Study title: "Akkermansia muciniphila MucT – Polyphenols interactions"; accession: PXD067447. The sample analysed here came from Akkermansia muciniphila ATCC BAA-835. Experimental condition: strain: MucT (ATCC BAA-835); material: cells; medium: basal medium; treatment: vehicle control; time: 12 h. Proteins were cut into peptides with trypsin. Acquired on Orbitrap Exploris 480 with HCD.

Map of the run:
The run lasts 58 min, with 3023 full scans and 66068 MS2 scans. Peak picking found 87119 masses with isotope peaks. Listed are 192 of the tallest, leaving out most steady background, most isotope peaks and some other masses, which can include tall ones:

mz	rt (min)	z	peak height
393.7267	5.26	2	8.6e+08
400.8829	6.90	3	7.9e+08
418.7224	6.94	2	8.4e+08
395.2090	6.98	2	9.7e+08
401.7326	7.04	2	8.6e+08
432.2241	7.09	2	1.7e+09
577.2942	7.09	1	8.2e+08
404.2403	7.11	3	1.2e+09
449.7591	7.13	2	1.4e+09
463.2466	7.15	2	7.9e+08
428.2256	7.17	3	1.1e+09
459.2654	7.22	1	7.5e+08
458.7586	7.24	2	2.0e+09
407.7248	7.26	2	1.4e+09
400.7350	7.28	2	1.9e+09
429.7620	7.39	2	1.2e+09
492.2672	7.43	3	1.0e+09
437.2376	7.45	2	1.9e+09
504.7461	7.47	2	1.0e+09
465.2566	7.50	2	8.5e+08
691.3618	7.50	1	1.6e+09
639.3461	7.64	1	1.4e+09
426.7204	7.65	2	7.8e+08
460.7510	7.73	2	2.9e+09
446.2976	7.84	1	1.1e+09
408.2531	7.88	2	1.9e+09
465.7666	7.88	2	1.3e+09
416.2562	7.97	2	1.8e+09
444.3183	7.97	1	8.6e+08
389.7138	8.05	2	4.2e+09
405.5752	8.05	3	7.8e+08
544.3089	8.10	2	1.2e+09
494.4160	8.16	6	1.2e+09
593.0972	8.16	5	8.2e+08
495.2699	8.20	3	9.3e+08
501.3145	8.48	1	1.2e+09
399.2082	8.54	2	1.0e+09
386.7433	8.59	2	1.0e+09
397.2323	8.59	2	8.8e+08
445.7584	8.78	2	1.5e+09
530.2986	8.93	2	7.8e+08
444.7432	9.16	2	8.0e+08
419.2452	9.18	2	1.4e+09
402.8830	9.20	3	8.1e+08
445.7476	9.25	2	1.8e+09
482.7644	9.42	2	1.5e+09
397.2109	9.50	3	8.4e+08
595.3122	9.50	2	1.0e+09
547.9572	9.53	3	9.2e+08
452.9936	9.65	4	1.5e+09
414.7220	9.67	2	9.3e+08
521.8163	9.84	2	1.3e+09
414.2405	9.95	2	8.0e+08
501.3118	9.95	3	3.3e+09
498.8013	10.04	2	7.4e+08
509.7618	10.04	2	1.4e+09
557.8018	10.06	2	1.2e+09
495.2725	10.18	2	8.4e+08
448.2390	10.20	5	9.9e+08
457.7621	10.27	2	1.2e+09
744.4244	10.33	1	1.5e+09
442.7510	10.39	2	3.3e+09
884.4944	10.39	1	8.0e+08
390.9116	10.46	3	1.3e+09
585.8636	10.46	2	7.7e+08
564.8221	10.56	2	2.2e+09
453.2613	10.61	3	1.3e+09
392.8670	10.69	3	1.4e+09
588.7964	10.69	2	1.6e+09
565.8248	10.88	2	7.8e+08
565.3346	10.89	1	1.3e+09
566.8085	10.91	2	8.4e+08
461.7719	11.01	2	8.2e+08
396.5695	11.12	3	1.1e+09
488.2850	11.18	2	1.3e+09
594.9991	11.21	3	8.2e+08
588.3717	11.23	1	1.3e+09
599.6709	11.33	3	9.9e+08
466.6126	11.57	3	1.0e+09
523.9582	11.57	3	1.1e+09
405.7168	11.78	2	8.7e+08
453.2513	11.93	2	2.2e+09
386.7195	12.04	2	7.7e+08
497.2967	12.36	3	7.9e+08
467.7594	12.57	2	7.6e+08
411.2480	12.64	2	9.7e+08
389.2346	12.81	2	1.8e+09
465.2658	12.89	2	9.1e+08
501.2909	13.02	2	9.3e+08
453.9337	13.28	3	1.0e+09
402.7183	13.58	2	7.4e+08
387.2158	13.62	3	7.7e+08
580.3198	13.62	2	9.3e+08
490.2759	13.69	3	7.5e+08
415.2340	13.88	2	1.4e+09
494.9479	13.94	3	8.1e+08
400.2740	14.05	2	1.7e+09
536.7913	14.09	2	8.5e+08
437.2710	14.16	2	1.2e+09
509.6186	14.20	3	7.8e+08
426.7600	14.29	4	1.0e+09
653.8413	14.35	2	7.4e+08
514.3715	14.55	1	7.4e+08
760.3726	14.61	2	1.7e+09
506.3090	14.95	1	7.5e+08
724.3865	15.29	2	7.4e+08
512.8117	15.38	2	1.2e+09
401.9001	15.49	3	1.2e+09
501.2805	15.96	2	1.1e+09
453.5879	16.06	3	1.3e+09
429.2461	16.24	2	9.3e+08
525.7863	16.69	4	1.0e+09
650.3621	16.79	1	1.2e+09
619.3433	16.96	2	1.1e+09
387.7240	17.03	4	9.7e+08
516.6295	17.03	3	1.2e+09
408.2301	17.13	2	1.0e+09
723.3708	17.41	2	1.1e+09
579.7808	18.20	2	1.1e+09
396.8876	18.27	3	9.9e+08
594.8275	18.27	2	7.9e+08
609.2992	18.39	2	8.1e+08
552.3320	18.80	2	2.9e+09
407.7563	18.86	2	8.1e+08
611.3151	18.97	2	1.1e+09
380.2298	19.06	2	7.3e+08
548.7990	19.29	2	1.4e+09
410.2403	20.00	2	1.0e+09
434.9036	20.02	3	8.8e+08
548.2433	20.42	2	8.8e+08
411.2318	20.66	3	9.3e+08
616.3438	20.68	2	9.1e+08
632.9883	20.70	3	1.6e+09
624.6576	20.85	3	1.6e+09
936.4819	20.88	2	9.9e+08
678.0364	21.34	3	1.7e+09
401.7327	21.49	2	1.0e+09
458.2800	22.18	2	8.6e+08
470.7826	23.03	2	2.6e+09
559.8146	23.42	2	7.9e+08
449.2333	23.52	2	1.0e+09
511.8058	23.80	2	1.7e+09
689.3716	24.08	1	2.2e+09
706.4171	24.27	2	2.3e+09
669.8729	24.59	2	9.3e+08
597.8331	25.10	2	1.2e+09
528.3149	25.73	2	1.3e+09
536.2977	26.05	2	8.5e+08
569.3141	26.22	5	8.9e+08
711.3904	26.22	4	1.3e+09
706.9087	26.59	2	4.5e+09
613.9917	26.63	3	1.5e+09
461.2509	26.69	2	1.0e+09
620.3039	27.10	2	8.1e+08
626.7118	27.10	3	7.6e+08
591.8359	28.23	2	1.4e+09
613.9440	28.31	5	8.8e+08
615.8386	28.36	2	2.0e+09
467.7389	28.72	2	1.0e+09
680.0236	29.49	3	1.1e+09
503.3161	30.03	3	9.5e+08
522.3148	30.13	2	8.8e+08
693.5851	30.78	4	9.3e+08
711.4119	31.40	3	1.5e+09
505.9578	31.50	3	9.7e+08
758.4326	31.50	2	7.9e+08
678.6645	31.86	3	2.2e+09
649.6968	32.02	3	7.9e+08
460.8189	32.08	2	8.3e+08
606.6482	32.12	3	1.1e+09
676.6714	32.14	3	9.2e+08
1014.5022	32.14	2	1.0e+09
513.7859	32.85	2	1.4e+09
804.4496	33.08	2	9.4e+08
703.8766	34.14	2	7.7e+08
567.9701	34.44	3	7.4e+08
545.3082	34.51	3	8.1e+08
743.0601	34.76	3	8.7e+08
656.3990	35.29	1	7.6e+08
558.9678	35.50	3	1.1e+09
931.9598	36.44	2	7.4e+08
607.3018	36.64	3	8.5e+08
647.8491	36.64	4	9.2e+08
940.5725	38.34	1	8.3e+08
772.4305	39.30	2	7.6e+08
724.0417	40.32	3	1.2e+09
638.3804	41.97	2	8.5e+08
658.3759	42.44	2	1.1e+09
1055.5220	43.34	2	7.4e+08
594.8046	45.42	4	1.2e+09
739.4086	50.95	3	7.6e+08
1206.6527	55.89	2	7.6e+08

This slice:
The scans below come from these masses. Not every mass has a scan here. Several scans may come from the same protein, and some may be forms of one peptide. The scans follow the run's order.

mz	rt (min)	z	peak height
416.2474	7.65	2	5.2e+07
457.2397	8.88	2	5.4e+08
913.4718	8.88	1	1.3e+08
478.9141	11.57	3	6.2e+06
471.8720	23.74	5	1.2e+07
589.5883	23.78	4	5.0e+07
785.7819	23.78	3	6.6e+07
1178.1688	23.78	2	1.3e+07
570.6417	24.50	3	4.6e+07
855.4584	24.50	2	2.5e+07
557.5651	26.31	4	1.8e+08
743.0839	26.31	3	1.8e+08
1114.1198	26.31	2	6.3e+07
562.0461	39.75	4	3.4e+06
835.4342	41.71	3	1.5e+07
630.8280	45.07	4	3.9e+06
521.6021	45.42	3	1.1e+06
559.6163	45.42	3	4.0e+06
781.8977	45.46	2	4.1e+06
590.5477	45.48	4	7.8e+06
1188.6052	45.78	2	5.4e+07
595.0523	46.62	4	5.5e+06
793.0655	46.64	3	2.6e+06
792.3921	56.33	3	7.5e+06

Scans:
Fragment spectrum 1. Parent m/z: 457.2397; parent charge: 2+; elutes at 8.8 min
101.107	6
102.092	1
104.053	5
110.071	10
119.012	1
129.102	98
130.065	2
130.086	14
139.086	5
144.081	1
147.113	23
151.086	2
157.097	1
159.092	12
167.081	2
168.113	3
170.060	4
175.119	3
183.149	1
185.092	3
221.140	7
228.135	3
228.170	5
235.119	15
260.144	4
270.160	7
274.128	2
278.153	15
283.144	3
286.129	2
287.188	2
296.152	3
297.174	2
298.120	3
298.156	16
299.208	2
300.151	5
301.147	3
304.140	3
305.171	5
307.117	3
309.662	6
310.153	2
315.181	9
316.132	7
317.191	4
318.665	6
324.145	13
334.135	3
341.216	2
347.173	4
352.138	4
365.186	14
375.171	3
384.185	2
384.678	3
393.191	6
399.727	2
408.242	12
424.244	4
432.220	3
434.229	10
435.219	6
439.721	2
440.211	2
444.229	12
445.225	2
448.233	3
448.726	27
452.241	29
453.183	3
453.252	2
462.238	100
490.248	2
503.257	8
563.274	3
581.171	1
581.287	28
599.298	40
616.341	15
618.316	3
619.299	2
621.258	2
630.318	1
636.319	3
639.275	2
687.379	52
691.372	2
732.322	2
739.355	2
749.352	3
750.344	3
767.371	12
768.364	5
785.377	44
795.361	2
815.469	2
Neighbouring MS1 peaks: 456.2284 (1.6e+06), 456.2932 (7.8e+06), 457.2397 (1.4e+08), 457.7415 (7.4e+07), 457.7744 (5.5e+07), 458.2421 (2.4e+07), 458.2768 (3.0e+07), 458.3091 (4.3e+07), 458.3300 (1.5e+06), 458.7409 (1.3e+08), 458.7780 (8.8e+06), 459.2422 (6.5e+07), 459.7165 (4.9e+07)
Match: KWHPSMK
Match confidence: 99%
Source protein: Small ribosomal subunit protein uS2 (rpsB, B2UPX6)
Identified fragments:
- 101.11: a1
- 104.05: immonium M
- 110.07: immonium H
- 129.10: y1-H2O
- 130.09: y1-NH3
- 147.11: y1
- 157.10: internal PS-CO
- 159.09: immonium W
- 167.08: internal PS-H2O
- 185.09: internal PS
- 235.12: internal HP
- 260.14: y2-H2O
- 278.15: y2
- 287.19: a2
- 296.15: internal WH-CO
- 297.17: b2-H2O
- 298.12: internal PSM-H2O
- 298.16: b2-NH3
- 300.15: y5++
- 309.66: b5-H2O++
- 310.15: b5-NH3++
- 315.18: b2
- 316.13: internal PSM
- 318.67: b5++
- 324.15: internal WH
- 347.17: y3-H2O
- 365.19: y3
- 384.19: b6++
- 384.68: y6-NH3++
- 393.19: y6++
- 424.24: a3
- 434.23: b3-H2O
- 444.23: y4-H2O
- 448.23: prec-H2O++
- 448.73: prec-NH3++
- 452.24: b3
- 462.24: y4
- 581.29: y5-H2O
- 599.30: y5
- 618.32: b5-H2O
- 619.30: b5-NH3
- 636.32: b5
- 749.35: b6-H2O
- 750.34: b6-NH3
- 767.37: b6
- 785.38: y6
Further peaks fit a co-eluting peptide: VKALADAAR (2+), giving y1 175.12, b2 228.17, b3 299.21, y3 317.19, y4 432.22, y5 503.26, y6 616.34, y7 687.38, y8 815.47

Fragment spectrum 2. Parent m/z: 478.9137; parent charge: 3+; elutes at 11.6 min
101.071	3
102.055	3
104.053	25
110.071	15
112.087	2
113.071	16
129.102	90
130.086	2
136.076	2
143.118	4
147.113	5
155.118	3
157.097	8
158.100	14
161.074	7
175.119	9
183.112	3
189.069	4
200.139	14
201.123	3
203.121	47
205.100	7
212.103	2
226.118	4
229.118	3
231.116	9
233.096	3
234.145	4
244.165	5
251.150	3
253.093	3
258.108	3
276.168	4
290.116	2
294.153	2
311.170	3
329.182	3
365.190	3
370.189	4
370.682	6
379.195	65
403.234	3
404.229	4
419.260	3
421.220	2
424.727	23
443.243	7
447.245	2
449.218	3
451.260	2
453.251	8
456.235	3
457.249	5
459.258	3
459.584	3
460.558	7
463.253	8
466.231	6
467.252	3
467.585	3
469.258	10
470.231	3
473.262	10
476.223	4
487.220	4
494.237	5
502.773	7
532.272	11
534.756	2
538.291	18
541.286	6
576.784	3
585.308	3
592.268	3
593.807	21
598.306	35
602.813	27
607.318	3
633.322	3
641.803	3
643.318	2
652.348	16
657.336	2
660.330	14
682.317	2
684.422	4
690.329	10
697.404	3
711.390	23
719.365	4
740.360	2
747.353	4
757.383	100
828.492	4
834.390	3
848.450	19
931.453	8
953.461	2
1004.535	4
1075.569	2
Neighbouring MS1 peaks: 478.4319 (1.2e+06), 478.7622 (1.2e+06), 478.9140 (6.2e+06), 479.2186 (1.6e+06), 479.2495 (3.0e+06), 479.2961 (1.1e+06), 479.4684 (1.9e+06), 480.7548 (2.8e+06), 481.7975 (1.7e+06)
Match: MVEAGVHLGHQTR
Match confidence: 99%
Source protein: Small ribosomal subunit protein uS2 (rpsB, B2UPX6)
Identified fragments:
- 101.07: immonium Q
- 102.06: immonium E
- 104.05: immonium M
- 110.07: immonium H
- 112.09: immonium R-NH3
- 175.12: y1
- 203.12: a2
- 231.12: b2
- 258.11: internal EAG
- 276.17: y2
- 294.15: internal GVH
- 404.23: y3
- 424.73: y7++
- 502.77: y9++
- 538.29: y10++
- 541.29: y4
- 593.81: y11-H2O++
- 598.31: y5
- 602.81: y11++
- 652.35: y12++
- 711.39: y6
- 848.45: y7
- 1004.54: y9
- 1075.57: y10

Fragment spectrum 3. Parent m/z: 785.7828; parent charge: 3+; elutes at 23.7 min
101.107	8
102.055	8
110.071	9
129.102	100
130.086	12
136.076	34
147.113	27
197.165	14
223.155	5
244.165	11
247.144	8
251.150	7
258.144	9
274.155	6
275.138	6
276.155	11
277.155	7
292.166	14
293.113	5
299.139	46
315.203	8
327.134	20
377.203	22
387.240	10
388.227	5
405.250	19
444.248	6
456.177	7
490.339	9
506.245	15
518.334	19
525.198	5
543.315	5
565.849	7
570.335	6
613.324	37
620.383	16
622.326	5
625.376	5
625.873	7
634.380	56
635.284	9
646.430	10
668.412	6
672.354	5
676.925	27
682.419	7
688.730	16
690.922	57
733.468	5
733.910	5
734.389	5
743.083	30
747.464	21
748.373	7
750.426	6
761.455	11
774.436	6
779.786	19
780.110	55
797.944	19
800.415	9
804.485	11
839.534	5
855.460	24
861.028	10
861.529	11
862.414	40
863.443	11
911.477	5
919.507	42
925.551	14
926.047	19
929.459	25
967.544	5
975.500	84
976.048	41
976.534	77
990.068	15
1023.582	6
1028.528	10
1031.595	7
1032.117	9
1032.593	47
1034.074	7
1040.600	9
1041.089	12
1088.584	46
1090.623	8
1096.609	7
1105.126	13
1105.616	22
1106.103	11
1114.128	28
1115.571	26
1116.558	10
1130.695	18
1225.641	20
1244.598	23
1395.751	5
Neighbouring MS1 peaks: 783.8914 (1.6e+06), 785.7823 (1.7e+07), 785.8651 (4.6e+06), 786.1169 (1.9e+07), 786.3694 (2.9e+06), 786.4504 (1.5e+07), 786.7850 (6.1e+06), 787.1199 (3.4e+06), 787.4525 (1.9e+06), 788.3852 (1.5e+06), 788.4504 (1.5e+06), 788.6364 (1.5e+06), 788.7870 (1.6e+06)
Match: KYLLKDKAGIHIINLEETEK
Match confidence: 99%
Source protein: Small ribosomal subunit protein uS2 (rpsB, B2UPX6)
Identified fragments:
- 101.11: a1
- 102.06: immonium E
- 110.07: immonium H
- 129.10: y1-H2O
- 130.09: y1-NH3
- 136.08: immonium Y
- 147.11: y1
- 223.16: internal IH-CO
- 251.15: internal IH
- 258.14: y2-H2O
- 274.16: b2-H2O
- 275.14: b2-NH3
- 276.16: y2
- 277.16: internal YL
- 292.17: b2
- 315.20: b5-NH3++
- 377.20: y3
- 387.24: b3-H2O
- 388.23: b3-NH3
- 405.25: b3
- 490.34: a4
- 506.25: y4
- 518.33: b4
- 565.85: b10++
- 613.32: y10++
- 625.38: b11-H2O++
- 625.87: b11-NH3++
- 634.38: b11++
- 635.28: y5
- 646.43: b5
- 688.73: y18+++
- 690.92: b12++
- 743.08: y19+++
- 747.46: b13++
- 748.37: y6
- 761.46: b6
- 780.11: prec-NH3+++
- 797.94: y14++
- 804.49: b14++
- 855.46: y15++
- 861.03: b15++
- 861.53: b15++ 13C
- 862.41: y7
- 919.51: y16++
- 925.55: b16++
- 926.05: b16++ 13C
- 975.50: y8
- 976.05: y17++
- 990.07: b17++
- 1023.58: y18-H2O++
- 1031.60: b18-H2O++
- 1032.59: y18++
- 1040.60: b18++
- 1088.58: y9
- 1096.61: b19-NH3++
- 1105.62: y19-NH3++
- 1114.13: y19++
- 1130.70: b10
- 1225.64: y10
- 1395.75: y12
Further peaks fit a co-eluting peptide: YYESVEQEVEAPK (2+), giving y2 244.17, b2 327.13, y4 444.25, b3 456.18, y5 543.32, y6 672.35, y7 800.42, y8 929.46, y9 1028.53, y11 1244.60

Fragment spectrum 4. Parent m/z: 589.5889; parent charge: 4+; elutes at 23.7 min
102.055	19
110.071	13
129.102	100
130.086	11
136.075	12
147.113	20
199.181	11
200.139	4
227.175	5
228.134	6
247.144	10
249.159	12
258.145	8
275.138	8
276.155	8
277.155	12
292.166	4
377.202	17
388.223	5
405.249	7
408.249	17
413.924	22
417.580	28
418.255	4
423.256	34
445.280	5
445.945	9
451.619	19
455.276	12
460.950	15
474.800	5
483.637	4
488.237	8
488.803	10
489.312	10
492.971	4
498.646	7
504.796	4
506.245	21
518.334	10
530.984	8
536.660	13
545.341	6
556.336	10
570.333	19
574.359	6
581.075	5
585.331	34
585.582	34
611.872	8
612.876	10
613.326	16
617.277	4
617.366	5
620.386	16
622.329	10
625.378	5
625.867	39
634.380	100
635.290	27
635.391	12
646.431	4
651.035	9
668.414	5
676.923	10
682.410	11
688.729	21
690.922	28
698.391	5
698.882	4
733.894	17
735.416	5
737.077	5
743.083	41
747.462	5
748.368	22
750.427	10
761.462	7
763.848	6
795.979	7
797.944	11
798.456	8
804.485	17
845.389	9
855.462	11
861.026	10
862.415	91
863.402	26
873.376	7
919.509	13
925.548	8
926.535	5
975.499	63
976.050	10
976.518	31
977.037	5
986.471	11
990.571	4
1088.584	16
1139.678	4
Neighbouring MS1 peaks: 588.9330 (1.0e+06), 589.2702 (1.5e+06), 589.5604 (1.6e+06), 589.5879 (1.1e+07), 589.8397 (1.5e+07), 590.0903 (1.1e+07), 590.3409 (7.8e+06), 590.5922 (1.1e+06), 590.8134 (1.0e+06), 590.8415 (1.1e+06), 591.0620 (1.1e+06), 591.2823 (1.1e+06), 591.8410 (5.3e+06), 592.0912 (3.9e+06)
The same neutral mass as scan 3, at another charge and at about the same time. The peaks in common include that scan's y9, y10++, y14++, y15++, y16++, y17++, y18+++ and y19+++.
Match: KYLLKDKAGIHIINLEETEK
Match confidence: 99%
Source protein: Small ribosomal subunit protein uS2 (rpsB, B2UPX6)
Identified fragments:
- 102.06: immonium E
- 110.07: immonium H
- 129.10: y1-H2O
- 130.09: y1-NH3
- 136.08: immonium Y
- 147.11: y1
- 199.18: internal LL-CO
- 200.14: internal KA
- 227.18: internal LL
- 228.13: internal IN
- 249.16: internal YL-CO
- 258.15: y2-H2O
- 275.14: b2-NH3
- 276.16: y2
- 277.16: internal YL
- 292.17: b2
- 377.20: y3
- 388.22: b3-NH3
- 405.25: b3
- 423.26: b11+++
- 445.28: b7++
- 460.95: b12+++
- 488.24: y4-H2O
- 498.65: b13+++
- 506.25: y4
- 518.33: b4
- 536.66: b14+++
- 574.36: b15+++
- 585.33: prec-NH3++++
- 585.58: prec-NH3++++ 13C
- 613.33: y10++
- 617.28: y5-H2O
- 617.37: b16+++
- 625.38: b11-H2O++
- 625.87: b11-NH3++
- 634.38: b11++
- 635.29: y5
- 646.43: b5
- 651.04: y17+++
- 682.41: b12-NH3++
- 688.73: y18+++
- 690.92: b12++
- 733.89: y13++
- 737.08: b19+++
- 743.08: y19+++
- 747.46: b13++
- 748.37: y6
- 761.46: b6
- 795.98: b14-NH3++
- 797.94: y14++
- 804.49: b14++
- 845.39: y7-NH3
- 855.46: y15++
- 861.03: b15++
- 862.42: y7
- 919.51: y16++
- 925.55: b16++
- 975.50: y8
- 976.05: y17++
- 1088.58: y9

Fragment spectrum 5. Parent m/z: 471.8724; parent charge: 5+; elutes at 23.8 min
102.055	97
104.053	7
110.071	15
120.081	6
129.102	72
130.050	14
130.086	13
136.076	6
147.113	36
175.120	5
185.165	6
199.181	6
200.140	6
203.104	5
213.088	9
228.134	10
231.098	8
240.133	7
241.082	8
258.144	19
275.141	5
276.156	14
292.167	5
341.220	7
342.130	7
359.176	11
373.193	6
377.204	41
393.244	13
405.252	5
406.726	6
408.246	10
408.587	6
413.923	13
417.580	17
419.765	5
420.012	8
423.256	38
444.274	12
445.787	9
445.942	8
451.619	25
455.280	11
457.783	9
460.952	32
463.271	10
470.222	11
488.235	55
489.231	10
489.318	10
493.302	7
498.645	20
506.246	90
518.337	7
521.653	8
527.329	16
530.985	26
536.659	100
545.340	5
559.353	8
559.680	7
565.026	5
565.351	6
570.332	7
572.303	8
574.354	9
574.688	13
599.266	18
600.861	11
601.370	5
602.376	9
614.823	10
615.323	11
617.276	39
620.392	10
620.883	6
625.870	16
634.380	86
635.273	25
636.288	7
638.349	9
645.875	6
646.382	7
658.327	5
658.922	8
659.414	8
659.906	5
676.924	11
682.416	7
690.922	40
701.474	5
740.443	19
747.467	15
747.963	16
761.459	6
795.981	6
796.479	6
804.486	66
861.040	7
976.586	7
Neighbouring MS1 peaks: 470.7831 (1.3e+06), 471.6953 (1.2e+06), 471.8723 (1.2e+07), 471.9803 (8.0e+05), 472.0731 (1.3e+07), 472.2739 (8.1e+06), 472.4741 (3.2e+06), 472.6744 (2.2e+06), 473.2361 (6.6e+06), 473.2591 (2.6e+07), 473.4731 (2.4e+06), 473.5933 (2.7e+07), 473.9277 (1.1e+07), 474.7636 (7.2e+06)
The same neutral mass as scan 4, in a different charge state and at about the same time. Shared peaks include scan 4's b13+++, b14++, b14+++, b15+++, y1, y2, y3 and y4.
Match: KYLLKDKAGIHIINLEETEK
Match confidence: 99%
Source protein: Small ribosomal subunit protein uS2 (rpsB, B2UPX6)
Identified fragments:
- 102.06: immonium E
- 110.07: immonium H
- 129.10: y1-H2O
- 130.09: y1-NH3
- 136.08: immonium Y
- 147.11: y1
- 200.14: internal KA
- 203.10: internal ET-CO
- 213.09: internal ET-H2O
- 228.13: internal IN
- 231.10: internal ET
- 258.14: y2-H2O
- 275.14: b2-NH3
- 276.16: y2
- 292.17: b2
- 341.22: internal IIN
- 377.20: y3
- 405.25: b3
- 423.26: b11+++
- 460.95: b12+++
- 488.24: y4-H2O
- 498.65: b13+++
- 506.25: y4
- 518.34: b4
- 536.66: b14+++
- 574.35: b15+++
- 574.69: b15+++ 13C
- 617.28: y5-H2O
- 625.87: b11-NH3++
- 634.38: b11++
- 682.42: b12-NH3++
- 690.92: b12++
- 747.47: b13++
- 747.96: b13++ 13C
- 761.46: b6
- 795.98: b14-NH3++
- 796.48: b14-NH3++ 13C
- 804.49: b14++

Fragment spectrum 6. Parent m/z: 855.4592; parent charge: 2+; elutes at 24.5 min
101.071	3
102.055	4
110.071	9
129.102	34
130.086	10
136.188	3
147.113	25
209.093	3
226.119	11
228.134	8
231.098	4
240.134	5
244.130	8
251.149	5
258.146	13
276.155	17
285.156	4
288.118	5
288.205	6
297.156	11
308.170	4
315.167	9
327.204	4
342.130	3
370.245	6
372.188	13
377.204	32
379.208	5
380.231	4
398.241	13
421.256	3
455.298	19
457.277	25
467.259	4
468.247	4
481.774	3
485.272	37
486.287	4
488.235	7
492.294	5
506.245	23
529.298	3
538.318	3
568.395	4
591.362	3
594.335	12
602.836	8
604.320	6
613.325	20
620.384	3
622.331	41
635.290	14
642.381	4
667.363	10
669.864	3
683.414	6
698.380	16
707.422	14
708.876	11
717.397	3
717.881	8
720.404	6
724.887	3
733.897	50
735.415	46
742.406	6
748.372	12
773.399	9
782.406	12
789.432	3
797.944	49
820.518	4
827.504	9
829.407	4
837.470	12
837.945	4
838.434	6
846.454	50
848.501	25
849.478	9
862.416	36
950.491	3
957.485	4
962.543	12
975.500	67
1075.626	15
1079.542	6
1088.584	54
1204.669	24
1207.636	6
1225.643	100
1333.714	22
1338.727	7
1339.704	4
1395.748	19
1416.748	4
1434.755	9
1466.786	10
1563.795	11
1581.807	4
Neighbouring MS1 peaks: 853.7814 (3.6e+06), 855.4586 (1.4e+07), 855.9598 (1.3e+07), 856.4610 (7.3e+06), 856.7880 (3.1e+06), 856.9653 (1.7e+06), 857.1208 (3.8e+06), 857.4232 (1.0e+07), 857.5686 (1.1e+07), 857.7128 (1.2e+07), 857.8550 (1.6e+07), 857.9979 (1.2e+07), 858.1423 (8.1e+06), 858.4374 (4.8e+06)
Against scan 5, the neutral mass is about 645.42 Da lighter. Shared peaks include that scan's y1, y2, y3 and y4. Shifted by that mass, divided by the ion's charge: scan 5's b14++ to 481.77 (b9++ here).
Match: DKAGIHIINLEETEK
Match confidence: 99%
Source protein: Small ribosomal subunit protein uS2 (rpsB, B2UPX6)
Identified fragments:
- 102.06: immonium E
- 110.07: immonium H
- 129.10: y1-H2O
- 130.09: y1-NH3
- 147.11: y1
- 226.12: b2-H2O
- 228.13: internal IN
- 231.10: internal ET
- 244.13: b2
- 251.15: internal IH
- 258.15: y2-H2O
- 276.16: y2
- 297.16: b3-H2O
- 308.17: internal GIH
- 315.17: b3
- 370.25: internal KAGI
- 372.19: b4
- 377.20: y3
- 379.21: internal AGIH
- 421.26: internal GIHI
- 457.28: a5
- 467.26: b5-H2O
- 468.25: b5-NH3
- 481.77: b9++
- 485.27: b5
- 488.24: y4-H2O
- 506.25: y4
- 538.32: b10++
- 594.34: a6
- 602.84: b11++
- 604.32: b6-H2O
- 613.33: y10++
- 622.33: b6
- 635.29: y5
- 667.36: b12++
- 669.86: y11++
- 698.38: y12++
- 707.42: a7
- 708.88: b13-H2O++
- 717.88: b13++
- 724.89: y13-H2O++
- 733.90: y13++
- 735.42: b7
- 748.37: y6
- 773.40: b14-H2O++
- 782.41: b14++
- 789.43: y14-NH3++
- 797.94: y14++
- 846.45: prec-H2O++
- 848.50: b8
- 862.42: y7
- 957.49: y8-H2O
- 962.54: b9
- 975.50: y8
- 1075.63: b10
- 1088.58: y9
- 1204.67: b11
- 1207.64: y10-H2O
- 1225.64: y10
- 1333.71: b12
- 1338.73: y11
- 1395.75: y12
- 1416.75: b13-H2O
- 1434.76: b13
- 1466.79: y13
- 1563.80: b14

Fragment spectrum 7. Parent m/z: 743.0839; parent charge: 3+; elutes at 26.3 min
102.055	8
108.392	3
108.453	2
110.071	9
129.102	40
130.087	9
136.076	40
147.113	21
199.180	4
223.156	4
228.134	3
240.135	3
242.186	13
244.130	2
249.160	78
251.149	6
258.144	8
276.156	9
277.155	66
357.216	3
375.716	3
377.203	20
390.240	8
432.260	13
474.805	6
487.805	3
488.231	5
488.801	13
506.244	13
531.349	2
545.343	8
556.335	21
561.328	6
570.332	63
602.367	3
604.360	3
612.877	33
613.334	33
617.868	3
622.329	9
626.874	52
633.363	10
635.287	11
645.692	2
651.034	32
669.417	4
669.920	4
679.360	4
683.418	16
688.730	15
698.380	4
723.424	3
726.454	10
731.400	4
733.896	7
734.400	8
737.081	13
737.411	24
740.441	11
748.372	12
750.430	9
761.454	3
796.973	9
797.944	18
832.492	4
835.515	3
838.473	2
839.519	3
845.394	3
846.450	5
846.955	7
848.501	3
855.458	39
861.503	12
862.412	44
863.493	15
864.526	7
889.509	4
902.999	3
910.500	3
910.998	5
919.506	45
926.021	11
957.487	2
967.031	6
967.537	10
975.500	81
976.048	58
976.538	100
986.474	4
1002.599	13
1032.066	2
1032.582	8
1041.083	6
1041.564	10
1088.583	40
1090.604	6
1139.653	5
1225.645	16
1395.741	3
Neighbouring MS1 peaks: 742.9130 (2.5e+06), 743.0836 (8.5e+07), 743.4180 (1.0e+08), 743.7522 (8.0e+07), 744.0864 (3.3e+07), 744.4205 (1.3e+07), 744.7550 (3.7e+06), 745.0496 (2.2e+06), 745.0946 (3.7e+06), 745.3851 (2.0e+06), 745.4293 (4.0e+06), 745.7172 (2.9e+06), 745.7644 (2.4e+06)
Compared with scan 5, this peptide measures about 128.10 Da lighter. The peaks in common include scan 5's y1, y2, y3 and y4. Shifted by that mass, divided by the ion's charge: that scan's b3 to 277.16 (b2 here), b4 to 390.24 (b3 here), b6 to 633.36 (b5 here), b11++ to 570.33 (b10++ here), b12++ to 626.87 (b11++ here).
Match: YLLKDKAGIHIINLEETEK
Match confidence: 99%
Source protein: Small ribosomal subunit protein uS2 (rpsB, B2UPX6)
Identified fragments:
- 102.06: immonium E
- 110.07: immonium H
- 129.10: y1-H2O
- 130.09: y1-NH3
- 136.08: immonium Y
- 147.11: y1
- 223.16: internal IH-CO
- 228.13: internal IN
- 242.19: internal LK
- 244.13: internal KD
- 249.16: a2
- 251.15: internal IH
- 258.14: y2-H2O
- 276.16: y2
- 277.16: b2
- 357.22: internal LKD
- 377.20: y3
- 390.24: b3
- 488.23: y4-H2O
- 506.24: y4
- 561.33: b10-H2O++
- 570.33: b10++
- 617.87: b11-H2O++
- 626.87: b11++
- 633.36: b5
- 635.29: y5
- 651.03: y17+++
- 683.42: b12++
- 688.73: y18+++
- 698.38: y12++
- 733.90: y13++
- 734.40: y13++ 13C
- 737.08: prec-H2O+++
- 737.41: prec-NH3+++
- 740.44: b13++
- 748.37: y6
- 761.45: b6
- 796.97: b14++
- 797.94: y14++
- 832.49: b7
- 845.39: y7-NH3
- 846.45: y15-H2O++
- 846.96: y15-NH3++
- 855.46: y15++
- 861.50: b15++
- 862.41: y7
- 889.51: b8
- 910.50: y16-H2O++
- 911.00: y16-NH3++
- 919.51: y16++
- 926.02: b16++
- 957.49: y8-H2O
- 967.03: y17-H2O++
- 967.54: b17-H2O++
- 975.50: y8
- 976.05: y17++
- 976.54: b17++
- 1002.60: b9
- 1032.07: b18-H2O++
- 1032.58: y18++
- 1088.58: y9
- 1139.65: b10
- 1225.65: y10
- 1395.74: y12

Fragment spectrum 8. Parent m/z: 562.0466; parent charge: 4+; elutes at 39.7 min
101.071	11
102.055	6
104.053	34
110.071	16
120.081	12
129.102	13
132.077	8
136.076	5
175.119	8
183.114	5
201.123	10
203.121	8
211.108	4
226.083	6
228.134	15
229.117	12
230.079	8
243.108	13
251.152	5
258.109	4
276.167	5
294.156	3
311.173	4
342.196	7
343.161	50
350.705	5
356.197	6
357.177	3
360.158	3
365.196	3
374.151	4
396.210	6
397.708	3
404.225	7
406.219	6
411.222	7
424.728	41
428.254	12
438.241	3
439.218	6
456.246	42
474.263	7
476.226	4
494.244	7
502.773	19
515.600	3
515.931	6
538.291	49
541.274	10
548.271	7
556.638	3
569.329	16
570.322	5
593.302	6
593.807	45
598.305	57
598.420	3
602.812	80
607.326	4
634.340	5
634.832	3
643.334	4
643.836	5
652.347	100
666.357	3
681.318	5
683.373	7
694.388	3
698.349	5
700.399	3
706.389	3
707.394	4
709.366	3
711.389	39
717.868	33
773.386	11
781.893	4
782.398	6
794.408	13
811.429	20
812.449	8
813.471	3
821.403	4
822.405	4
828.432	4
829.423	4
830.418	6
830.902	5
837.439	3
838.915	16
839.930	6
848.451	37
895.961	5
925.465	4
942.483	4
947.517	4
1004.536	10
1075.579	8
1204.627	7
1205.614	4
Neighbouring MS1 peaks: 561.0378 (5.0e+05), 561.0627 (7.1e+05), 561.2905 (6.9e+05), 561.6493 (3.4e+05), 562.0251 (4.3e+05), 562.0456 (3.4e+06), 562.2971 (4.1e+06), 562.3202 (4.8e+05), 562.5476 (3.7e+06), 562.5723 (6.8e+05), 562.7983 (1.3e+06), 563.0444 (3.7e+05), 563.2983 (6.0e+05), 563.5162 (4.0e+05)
Compared with scan 2, this peptide measures about 810.44 Da heavier. The peaks in common include scan 2's y7, y7++, y9, y9++, y10, y10++, y11++ and y12++.
Match: INDLINQMVEAGVHLGHQTR
Match confidence: 99%
Source protein: Small ribosomal subunit protein uS2 (rpsB, B2UPX6)
Identified fragments:
- 101.07: immonium Q
- 102.06: immonium E
- 104.05: immonium M
- 110.07: immonium H
- 175.12: y1
- 201.12: internal DL-CO
- 211.11: b2-NH3
- 228.13: b2
- 229.12: internal DL
- 230.08: internal ND
- 243.11: internal NQ
- 251.15: internal HL
- 258.11: internal EAG
- 276.17: y2
- 294.16: internal GVH
- 343.16: b3
- 356.20: y6++
- 357.18: internal VEAG
- 360.16: internal MVE
- 365.20: internal AGVH
- 374.15: internal NQM
- 404.23: y3
- 424.73: y7++
- 428.25: a4
- 439.22: b4-NH3
- 456.25: b4
- 474.26: y8++
- 502.77: y9++
- 538.29: y10++
- 569.33: b5
- 593.81: y11-H2O++
- 598.31: y5
- 602.81: y11++
- 643.84: y12-NH3++
- 652.35: y12++
- 683.37: b6
- 711.39: y6
- 717.87: y13++
- 773.39: y14-NH3++
- 781.89: y14++
- 782.40: y14++ 13C
- 794.41: b7-NH3
- 811.43: b7
- 838.92: y15++
- 848.45: y7
- 947.52: y8
- 1004.54: y9
- 1075.58: y10
- 1204.63: y11

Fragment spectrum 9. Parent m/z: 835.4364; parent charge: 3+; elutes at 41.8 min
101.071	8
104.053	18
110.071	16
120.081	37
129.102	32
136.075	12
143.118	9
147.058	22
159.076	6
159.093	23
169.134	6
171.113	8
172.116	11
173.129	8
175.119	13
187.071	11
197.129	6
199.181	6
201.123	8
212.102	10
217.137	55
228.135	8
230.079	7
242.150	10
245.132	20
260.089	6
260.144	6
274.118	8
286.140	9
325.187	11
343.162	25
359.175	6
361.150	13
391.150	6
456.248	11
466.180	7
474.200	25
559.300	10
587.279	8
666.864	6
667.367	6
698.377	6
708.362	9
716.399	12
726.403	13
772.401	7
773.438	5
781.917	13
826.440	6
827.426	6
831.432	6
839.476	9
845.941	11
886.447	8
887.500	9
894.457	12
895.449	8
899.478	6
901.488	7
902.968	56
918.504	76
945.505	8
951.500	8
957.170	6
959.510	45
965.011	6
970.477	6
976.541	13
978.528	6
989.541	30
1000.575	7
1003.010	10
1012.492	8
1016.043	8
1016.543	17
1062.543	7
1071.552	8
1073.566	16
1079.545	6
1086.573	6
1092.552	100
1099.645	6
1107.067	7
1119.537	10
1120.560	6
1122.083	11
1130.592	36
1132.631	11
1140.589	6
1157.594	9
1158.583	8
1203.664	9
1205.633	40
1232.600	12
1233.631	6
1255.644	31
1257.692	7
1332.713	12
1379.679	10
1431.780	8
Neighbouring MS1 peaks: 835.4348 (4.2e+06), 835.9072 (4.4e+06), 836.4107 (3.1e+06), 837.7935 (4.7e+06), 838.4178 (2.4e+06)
Match: MINDLINQMVEAGVHLGHQTRK
Match confidence: 99%
Source protein: Small ribosomal subunit protein uS2 (rpsB, B2UPX6)
Identified fragments:
- 101.07: immonium Q
- 104.05: immonium M
- 110.07: immonium H
- 129.10: y1-H2O
- 217.14: a2
- 228.14: internal AGV
- 245.13: b2
- 343.16: internal IND
- 359.18: b3
- 456.25: internal INDL
- 474.20: b4
- 587.28: b5
- 666.86: y12++
- 667.37: y12++ 13C
- 716.40: y13++
- 726.40: y6
- 781.92: y14++
- 839.48: y7
- 845.94: y15++
- 894.46: y16-NH3++
- 902.97: y16++
- 959.51: y17++
- 976.54: y8
- 1016.04: y18++
- 1016.54: y18++ 13C
- 1073.57: y19++
- 1092.55: b20-H2O++
- 1122.08: y20-NH3++
- 1130.59: y20++
- 1132.63: y10
- 1203.66: y11
- 1332.71: y12
- 1431.78: y13

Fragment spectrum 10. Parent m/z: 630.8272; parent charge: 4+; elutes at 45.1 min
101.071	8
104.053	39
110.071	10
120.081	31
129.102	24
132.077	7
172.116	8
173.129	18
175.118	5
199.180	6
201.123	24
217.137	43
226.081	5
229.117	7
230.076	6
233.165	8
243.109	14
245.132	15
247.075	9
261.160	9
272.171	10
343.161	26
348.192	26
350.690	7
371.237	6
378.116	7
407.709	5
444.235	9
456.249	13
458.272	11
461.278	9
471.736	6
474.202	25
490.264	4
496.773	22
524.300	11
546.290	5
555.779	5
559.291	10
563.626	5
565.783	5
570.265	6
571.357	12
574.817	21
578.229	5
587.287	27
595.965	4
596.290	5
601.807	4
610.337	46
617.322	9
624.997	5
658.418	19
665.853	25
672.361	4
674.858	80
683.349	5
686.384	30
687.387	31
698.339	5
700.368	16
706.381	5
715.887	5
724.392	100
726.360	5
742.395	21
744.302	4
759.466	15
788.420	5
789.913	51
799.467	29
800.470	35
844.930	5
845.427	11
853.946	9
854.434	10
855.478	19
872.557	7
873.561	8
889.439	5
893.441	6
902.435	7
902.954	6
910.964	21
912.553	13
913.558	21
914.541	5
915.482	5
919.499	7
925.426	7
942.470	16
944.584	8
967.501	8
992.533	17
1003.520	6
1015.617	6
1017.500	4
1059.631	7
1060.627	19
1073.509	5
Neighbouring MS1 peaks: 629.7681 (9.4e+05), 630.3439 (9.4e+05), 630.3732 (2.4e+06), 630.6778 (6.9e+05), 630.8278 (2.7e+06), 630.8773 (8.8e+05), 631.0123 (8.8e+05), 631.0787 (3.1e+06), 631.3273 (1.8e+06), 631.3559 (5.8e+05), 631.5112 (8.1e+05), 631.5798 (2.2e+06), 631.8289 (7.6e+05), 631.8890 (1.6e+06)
Compared with scan 9, the neutral mass is about 15.99 Da heavier. The peaks in common include that scan's b2, b4 and b5. Shifted by that mass, divided by the ion's charge: scan 9's y6 to 742.40, y7 to 855.48, y8 to 992.53, y12++ to 674.86, y13++ to 724.39.
Match: MINDLINQMVEAGVHLGH(ox)QTRK
Match confidence: 99%
Source protein: Small ribosomal subunit protein uS2 (rpsB, B2UPX6)
Identified fragments:
- 101.07: immonium Q
- 104.05: immonium M
- 110.07: immonium H
- 129.10: y1-H2O
- 217.14: a2
- 229.12: internal DL
- 230.08: internal ND
- 243.11: internal NQ
- 245.13: b2
- 343.16: internal IND
- 456.25: internal INDL
- 474.20: b4
- 496.77: y8++
- 559.29: a5
- 570.27: b5-NH3
- 574.82: y10++
- 587.29: b5
- 610.34: y11++
- 665.85: y12-H2O++
- 674.86: y12++
- 683.35: b6-NH3
- 700.37: b6
- 715.89: y13-NH3++
- 724.39: y13++
- 742.40: y6
- 789.91: y14++
- 844.93: y15-H2O++
- 845.43: y15-NH3++
- 853.95: y15++
- 855.48: y7
- 910.96: y16++
- 942.47: b8
- 967.50: y17++
- 992.53: y8
- 1073.51: b9
Further peaks fit a co-eluting peptide: SLFLIDISVPR (2+), giving y1 175.12, b2 201.12, y2 272.17, b3 348.19, y3 371.24, y4 458.27, b4 461.28, y5 571.36, y6 686.38, y7 799.47, y8 912.55

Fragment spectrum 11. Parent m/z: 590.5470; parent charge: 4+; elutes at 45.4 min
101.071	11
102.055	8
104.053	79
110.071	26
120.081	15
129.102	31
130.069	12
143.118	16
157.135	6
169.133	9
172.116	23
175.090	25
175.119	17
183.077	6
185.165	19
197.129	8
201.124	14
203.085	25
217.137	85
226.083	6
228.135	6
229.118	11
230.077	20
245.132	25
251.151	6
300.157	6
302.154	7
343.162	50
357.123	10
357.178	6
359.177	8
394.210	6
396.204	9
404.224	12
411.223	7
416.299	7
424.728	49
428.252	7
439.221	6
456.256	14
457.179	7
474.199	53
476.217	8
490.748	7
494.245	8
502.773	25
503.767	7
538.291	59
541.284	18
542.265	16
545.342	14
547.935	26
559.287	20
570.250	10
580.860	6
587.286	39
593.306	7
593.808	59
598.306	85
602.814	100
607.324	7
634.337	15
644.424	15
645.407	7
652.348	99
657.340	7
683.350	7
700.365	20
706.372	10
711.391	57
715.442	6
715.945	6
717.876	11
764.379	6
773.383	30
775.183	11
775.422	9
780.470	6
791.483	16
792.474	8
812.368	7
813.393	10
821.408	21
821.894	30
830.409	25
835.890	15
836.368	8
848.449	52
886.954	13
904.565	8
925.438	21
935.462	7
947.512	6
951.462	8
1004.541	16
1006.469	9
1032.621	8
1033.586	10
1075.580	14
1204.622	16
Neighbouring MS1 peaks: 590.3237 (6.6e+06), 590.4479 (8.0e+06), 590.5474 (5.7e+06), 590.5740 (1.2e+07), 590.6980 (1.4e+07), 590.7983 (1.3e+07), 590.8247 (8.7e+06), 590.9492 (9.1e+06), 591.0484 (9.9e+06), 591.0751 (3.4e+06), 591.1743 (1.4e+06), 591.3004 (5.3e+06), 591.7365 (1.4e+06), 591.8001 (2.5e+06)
Against scan 8, this peptide measures about 114.00 Da heavier. Recurring here: scan 8's y9, y9++, y10, y10++, y11, y11++, y12++ and y13++. Shifted by that mass: scan 8's b7 to 925.44 (b8 here).
Match: MINDLINQ(-nh3)MVEAGVHLGHQTR
Match confidence: 60%
Other candidates: MINDLIN(-nh3)QMVEAGVHLGHQTR (10%)
Same sequence; the site is what is uncertain.
Source protein: Small ribosomal subunit protein uS2 (rpsB, B2UPX6), if the peptide is right
Identified fragments for the leading candidate:
- 101.07: immonium Q
- 102.06: immonium E
- 104.05: immonium M
- 110.07: immonium H
- 175.12: y1
- 201.12: internal DL-CO
- 217.14: a2
- 226.08: internal NQ(-nh3)
- 228.14: internal IN
- 229.12: internal DL
- 230.08: internal ND
- 245.13: b2
- 251.15: internal HL
- 300.16: internal VEA
- 343.16: internal IND
- 357.12: internal NQ(-nh3)M
- 357.18: internal VEAG
- 359.18: b3
- 404.22: y3
- 424.73: y7++
- 457.18: b4-NH3
- 474.20: b4
- 502.77: y9++
- 538.29: y10++
- 541.28: y4
- 559.29: a5
- 587.29: b5
- 593.81: y11-H2O++
- 598.31: y5
- 602.81: y11++
- 652.35: y12++
- 683.35: b6-NH3
- 700.37: b6
- 711.39: y6
- 717.88: y13++
- 764.38: y14-H2O++
- 773.38: y14++
- 821.41: y15-H2O++
- 821.89: y15-NH3++
- 830.41: y15++
- 848.45: y7
- 886.95: y16++
- 925.44: b8
- 947.51: y8
- 1004.54: y9
- 1075.58: y10
- 1204.62: y11

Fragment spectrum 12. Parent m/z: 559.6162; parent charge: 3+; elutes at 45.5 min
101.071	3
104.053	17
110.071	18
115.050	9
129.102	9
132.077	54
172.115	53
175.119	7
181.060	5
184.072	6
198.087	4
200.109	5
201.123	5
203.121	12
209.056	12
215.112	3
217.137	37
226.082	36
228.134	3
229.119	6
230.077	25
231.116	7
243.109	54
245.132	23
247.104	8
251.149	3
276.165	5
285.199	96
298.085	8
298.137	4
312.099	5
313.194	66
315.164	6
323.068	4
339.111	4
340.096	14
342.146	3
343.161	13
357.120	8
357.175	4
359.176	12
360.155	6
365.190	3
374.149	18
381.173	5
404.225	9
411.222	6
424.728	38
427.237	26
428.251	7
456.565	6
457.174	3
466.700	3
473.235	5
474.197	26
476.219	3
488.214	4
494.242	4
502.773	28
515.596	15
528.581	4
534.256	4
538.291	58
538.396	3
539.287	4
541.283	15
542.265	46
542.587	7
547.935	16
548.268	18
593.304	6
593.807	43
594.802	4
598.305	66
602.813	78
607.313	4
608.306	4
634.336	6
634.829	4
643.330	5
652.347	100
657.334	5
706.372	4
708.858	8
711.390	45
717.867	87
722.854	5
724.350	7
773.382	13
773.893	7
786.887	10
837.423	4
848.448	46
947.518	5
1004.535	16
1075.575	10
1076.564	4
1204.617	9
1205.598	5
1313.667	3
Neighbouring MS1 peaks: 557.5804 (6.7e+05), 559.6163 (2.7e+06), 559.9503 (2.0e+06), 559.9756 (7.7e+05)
Relative to scan 2, the neutral mass is about 242.11 Da heavier. Recurring here: scan 2's y7, y7++, y9, y9++, y10, y10++, y11++ and y12++.
Match: NQMVEAGVHLGHQTR
Match confidence: 99%
Source protein: Small ribosomal subunit protein uS2 (rpsB, B2UPX6)
Identified fragments:
- 101.07: immonium Q
- 104.05: immonium M
- 110.07: immonium H
- 175.12: y1
- 201.12: internal VE-CO
- 203.12: internal MV-CO
- 215.11: a2
- 226.08: b2-NH3
- 228.13: internal AGV
- 229.12: internal VE
- 231.12: internal MV
- 243.11: b2
- 251.15: internal HL
- 276.17: y2
- 357.12: b3-NH3
- 357.18: internal VEAG
- 359.18: internal QMV
- 365.19: internal AGVH
- 374.15: b3
- 404.23: y3
- 424.73: y7++
- 488.21: internal QMVE
- 502.77: y9++
- 538.29: y10++
- 541.28: y4
- 593.81: y11-H2O++
- 598.31: y5
- 602.81: y11++
- 652.35: y12++
- 708.86: y13-H2O++
- 711.39: y6
- 717.87: y13++
- 773.38: y14-NH3++
- 848.45: y7
- 947.52: y8
- 1004.54: y9
- 1075.58: y10
- 1204.62: y11

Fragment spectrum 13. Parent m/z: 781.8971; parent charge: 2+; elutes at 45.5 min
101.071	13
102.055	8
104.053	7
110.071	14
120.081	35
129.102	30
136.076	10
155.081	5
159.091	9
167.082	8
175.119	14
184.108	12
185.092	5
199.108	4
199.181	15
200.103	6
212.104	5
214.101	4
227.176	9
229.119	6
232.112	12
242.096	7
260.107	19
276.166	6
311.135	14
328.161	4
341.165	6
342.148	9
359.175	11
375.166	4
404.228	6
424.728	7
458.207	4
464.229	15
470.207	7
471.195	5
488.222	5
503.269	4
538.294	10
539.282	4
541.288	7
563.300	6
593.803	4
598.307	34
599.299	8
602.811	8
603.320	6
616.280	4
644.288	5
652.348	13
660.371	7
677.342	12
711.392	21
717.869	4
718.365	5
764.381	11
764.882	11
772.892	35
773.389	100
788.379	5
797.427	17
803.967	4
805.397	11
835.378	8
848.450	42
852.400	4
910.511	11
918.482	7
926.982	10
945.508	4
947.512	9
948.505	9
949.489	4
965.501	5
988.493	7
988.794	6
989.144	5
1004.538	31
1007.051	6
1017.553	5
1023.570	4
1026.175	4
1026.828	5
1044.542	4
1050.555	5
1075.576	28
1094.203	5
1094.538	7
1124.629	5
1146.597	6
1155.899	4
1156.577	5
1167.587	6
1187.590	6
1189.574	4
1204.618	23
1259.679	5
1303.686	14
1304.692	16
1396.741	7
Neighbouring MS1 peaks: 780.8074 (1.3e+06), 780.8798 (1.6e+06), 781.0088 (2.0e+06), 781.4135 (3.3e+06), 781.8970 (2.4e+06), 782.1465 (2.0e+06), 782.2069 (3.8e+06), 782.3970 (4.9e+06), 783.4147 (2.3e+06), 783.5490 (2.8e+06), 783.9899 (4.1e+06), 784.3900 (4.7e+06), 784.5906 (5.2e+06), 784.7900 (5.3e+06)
Compared with scan 12, the neutral mass is about 114.05 Da lighter. Shared peaks include that scan's y8, y9, y10, y10++, y11, y11++, y12++ and y13++. Moved by the same mass: that scan's b3 to 260.11 (b2 here).
Match: QMVEAGVHLGHQTR
Match confidence: 99%
Source protein: Small ribosomal subunit protein uS2 (rpsB, B2UPX6)
Identified fragments:
- 101.07: a1
- 102.06: immonium E
- 104.05: immonium M
- 110.07: immonium H
- 175.12: y1
- 229.12: internal VE
- 232.11: a2
- 242.10: b2-H2O
- 260.11: b2
- 276.17: y2
- 341.17: b3-H2O
- 342.15: b3-NH3
- 359.18: b3
- 404.23: y3
- 424.73: y7++
- 470.21: b4-H2O
- 471.20: b4-NH3
- 488.22: b4
- 538.29: y10++
- 541.29: y4
- 593.80: y11-H2O++
- 598.31: y5
- 602.81: y11++
- 616.28: b6
- 652.35: y12++
- 711.39: y6
- 717.87: y13++
- 718.37: y13++ 13C
- 772.89: prec-H2O++
- 773.39: prec-NH3++
- 835.38: b8-NH3
- 848.45: y7
- 852.40: b8
- 947.51: y8
- 965.50: b9
- 1004.54: y9
- 1075.58: y10
- 1187.59: y11-NH3
- 1204.62: y11
- 1303.69: y12
- 1304.69: y12 13C

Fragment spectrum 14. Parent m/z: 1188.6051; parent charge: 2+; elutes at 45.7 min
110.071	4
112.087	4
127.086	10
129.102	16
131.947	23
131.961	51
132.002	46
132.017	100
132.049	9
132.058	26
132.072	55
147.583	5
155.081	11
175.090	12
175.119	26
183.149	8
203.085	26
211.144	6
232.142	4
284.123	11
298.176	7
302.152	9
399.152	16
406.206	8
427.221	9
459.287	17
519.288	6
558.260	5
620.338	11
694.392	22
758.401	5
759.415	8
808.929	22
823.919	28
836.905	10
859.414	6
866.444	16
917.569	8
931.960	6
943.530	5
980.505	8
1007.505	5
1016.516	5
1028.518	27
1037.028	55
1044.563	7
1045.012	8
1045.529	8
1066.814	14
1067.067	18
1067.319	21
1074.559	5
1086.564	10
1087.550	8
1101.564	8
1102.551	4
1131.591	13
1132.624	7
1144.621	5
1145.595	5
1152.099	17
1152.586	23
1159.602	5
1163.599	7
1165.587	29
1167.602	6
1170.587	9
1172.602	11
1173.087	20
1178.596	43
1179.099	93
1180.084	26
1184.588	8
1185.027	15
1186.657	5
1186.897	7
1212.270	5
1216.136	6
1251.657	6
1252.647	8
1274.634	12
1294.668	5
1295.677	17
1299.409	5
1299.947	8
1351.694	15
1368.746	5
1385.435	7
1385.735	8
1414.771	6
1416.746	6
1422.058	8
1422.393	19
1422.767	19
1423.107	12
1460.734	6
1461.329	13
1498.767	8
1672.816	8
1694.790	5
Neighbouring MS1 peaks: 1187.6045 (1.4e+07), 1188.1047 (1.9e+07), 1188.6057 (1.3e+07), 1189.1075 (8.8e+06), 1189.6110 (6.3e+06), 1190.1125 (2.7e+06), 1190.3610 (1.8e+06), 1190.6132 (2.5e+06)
Match: MINDLINQMVEAGVHLGHQTR
Match confidence: 60%
Other candidates: MMAAVGLAGKNSVEELEREVSR (10%)
More than one sequence is compatible with the scan.
Source protein: Small ribosomal subunit protein uS2 (rpsB, B2UPX6), if the peptide is right
Identified fragments for the leading candidate:
- 110.07: immonium H
- 112.09: immonium R-NH3
- 175.12: y1
- 1101.56: b20++
- 1172.60: b10
- 1180.08: prec-NH3++

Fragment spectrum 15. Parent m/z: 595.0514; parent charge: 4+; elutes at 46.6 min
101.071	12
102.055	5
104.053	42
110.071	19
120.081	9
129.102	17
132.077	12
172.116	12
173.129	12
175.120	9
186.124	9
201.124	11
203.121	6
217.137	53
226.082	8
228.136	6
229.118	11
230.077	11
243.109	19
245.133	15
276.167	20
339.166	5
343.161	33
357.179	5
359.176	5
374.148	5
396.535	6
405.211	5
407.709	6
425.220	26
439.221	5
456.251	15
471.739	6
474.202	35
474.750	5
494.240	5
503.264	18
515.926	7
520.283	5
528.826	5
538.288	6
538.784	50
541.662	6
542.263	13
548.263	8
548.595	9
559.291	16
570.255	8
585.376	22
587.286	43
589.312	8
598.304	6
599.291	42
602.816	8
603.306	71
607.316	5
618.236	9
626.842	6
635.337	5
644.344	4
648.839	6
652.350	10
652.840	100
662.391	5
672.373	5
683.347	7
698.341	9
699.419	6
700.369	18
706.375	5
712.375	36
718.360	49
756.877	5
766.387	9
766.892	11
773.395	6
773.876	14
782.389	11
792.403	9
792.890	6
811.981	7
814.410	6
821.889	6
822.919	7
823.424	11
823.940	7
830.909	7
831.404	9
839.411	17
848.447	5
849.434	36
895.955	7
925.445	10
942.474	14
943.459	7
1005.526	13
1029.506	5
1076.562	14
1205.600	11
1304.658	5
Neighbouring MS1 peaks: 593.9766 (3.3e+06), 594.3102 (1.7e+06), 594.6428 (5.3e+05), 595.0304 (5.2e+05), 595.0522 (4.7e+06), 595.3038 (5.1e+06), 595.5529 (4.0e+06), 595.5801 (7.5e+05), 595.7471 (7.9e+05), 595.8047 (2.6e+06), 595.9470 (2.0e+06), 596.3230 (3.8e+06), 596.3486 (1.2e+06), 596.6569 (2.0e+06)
Compared with scan 9, the neutral mass is about 127.11 Da lighter. Recurring here: that scan's b2, b3, b4 and b5. Moved by the same mass: that scan's y6 to 599.29 (y5 here), y7 to 712.38 (y6 here), y8 to 849.43 (y7 here), y10 to 1005.53 (y9 here), y11 to 1076.56 (y10 here).
Match: MINDLINQMVEAGVHLGHQ(deam)TR
Match confidence: 99%
Source protein: Small ribosomal subunit protein uS2 (rpsB, B2UPX6)
Identified fragments:
- 101.07: immonium Q
- 102.06: immonium E
- 104.05: immonium M
- 110.07: immonium H
- 175.12: y1
- 201.12: internal DL-CO
- 217.14: a2
- 228.14: internal IN
- 229.12: internal DL
- 230.08: internal ND
- 243.11: internal NQ
- 245.13: b2
- 276.17: y2
- 343.16: internal IND
- 357.18: internal VEAG
- 359.18: b3
- 374.15: internal NQM
- 405.21: y3
- 425.22: y7++
- 474.20: b4
- 474.75: y8++
- 503.26: y9++
- 538.78: y10++
- 542.26: y4
- 559.29: a5
- 570.26: b5-NH3
- 587.29: b5
- 599.29: y5
- 603.31: y11++
- 635.34: y17+++
- 652.84: y12++
- 672.37: a6
- 683.35: b6-NH3
- 700.37: b6
- 712.38: y6
- 718.36: y13++
- 773.88: y14-NH3++
- 782.39: y14++
- 814.41: b7
- 839.41: y15++
- 849.43: y7
- 895.96: y16++
- 925.45: b8-NH3
- 942.47: b8
- 1005.53: y9
- 1076.56: y10
- 1205.60: y11

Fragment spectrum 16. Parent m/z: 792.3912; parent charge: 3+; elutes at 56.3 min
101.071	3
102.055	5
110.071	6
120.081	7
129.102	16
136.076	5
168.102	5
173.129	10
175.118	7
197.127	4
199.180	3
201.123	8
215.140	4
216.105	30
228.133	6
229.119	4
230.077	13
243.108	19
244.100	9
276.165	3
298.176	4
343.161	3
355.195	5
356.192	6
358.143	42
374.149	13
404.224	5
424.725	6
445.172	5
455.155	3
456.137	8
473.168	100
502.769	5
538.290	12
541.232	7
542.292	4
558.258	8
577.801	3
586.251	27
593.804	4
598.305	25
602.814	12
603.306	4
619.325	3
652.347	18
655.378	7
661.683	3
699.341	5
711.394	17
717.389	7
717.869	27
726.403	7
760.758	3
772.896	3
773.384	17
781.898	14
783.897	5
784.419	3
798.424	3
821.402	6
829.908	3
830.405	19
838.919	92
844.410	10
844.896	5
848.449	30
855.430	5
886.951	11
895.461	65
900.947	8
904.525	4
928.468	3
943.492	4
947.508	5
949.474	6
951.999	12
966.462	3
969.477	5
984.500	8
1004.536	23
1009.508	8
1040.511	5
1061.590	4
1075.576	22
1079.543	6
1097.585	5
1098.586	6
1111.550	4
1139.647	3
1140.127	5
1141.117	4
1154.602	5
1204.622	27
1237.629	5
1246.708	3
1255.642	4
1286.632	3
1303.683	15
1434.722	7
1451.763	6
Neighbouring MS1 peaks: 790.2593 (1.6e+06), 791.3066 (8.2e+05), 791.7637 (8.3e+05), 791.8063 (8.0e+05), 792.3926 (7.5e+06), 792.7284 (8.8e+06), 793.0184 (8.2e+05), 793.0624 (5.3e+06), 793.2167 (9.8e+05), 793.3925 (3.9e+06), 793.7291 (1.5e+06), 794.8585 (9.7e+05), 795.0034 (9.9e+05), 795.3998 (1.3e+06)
Against scan 8, the neutral mass is about 129.99 Da heavier. Shared peaks include that scan's y10, y10++, y11, y11++, y12++, y13++, y14++ and y15++. Moved by the same mass: that scan's b4 to 586.25 (b5 here).
Match: M(ox)IN(-nh3)DLINQMVEAGVHLGHQTR
Match confidence: 60%
Source protein: Small ribosomal subunit protein uS2 (rpsB, B2UPX6), if the peptide is right
Identified fragments:
- 101.07: immonium Q
- 102.06: immonium E
- 110.07: immonium H
- 175.12: y1
- 197.13: b2-CH4SO
- 201.12: internal DL-CO
- 228.13: internal IN
- 229.12: internal DL
- 243.11: internal NQ
- 276.17: y2
- 356.19: y6++
- 358.14: b3
- 374.15: internal NQM
- 404.22: y3
- 424.73: y7++
- 445.17: a4
- 455.16: b4-H2O
- 456.14: b4-NH3
- 473.17: b4
- 502.77: y9++
- 538.29: y10++
- 558.26: a5
- 586.25: b5
- 593.80: y11-H2O++
- 598.31: y5
- 602.81: y11++
- 652.35: y12++
- 699.34: b6
- 711.39: y6
- 717.87: y13++
- 772.90: y14-H2O++
- 773.38: y14-NH3++
- 781.90: y14++
- 829.91: y15-H2O++
- 830.41: y15-NH3++
- 838.92: y15++
- 848.45: y7
- 886.95: y16-NH3++
- 895.46: y16++
- 943.49: y17-NH3++
- 947.51: y8
- 952.00: y17++
- 1004.54: y9
- 1009.51: y18++
- 1075.58: y10
- 1204.62: y11
- 1303.68: y12
- 1434.72: y13

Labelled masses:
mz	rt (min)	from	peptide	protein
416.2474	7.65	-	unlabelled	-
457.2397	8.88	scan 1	KWHPSMK	rpsB
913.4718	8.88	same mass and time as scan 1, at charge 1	KWHPSMK	rpsB
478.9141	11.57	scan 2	MVEAGVHLGHQTR	rpsB
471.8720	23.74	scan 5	KYLLKDKAGIHIINLEETEK	rpsB
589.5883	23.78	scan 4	KYLLKDKAGIHIINLEETEK	rpsB
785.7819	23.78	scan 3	KYLLKDKAGIHIINLEETEK	rpsB
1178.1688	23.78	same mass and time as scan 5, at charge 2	KYLLKDKAGIHIINLEETEK	rpsB
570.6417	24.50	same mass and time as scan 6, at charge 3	DKAGIHIINLEETEK	rpsB
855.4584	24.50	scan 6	DKAGIHIINLEETEK	rpsB
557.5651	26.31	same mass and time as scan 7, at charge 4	YLLKDKAGIHIINLEETEK	rpsB
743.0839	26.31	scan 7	YLLKDKAGIHIINLEETEK	rpsB
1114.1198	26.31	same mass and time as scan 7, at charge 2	YLLKDKAGIHIINLEETEK	rpsB
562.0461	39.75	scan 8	INDLINQMVEAGVHLGHQTR	rpsB
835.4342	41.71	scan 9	MINDLINQMVEAGVHLGHQTRK	rpsB
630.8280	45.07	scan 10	MINDLINQMVEAGVHLGH(ox)QTRK	rpsB
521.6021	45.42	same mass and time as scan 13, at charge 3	QMVEAGVHLGHQTR	rpsB
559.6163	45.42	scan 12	NQMVEAGVHLGHQTR	rpsB
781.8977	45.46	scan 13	QMVEAGVHLGHQTR	rpsB
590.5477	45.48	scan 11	MINDLINQ(-nh3)MVEAGVHLGHQTR (uncertain)	rpsB, if the peptide is right
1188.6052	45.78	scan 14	MINDLINQMVEAGVHLGHQTR (uncertain)	rpsB, if the peptide is right
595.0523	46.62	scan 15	MINDLINQMVEAGVHLGHQ(deam)TR	rpsB
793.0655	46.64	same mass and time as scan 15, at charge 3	MINDLINQMVEAGVHLGHQ(deam)TR	rpsB
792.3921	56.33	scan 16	M(ox)IN(-nh3)DLINQMVEAGVHLGHQTR (uncertain)	rpsB, if the peptide is right

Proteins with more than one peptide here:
- Scans 1, 2, 3, 4, 5, 6, 7, 8, 9, 10, 12, 13 and 15: 10 peptides of Small ribosomal subunit protein uS2 (rpsB, B2UPX6). These scans cover residues 1-48 of its 231 residues. Scans 11, 14 and 16 may belong here too.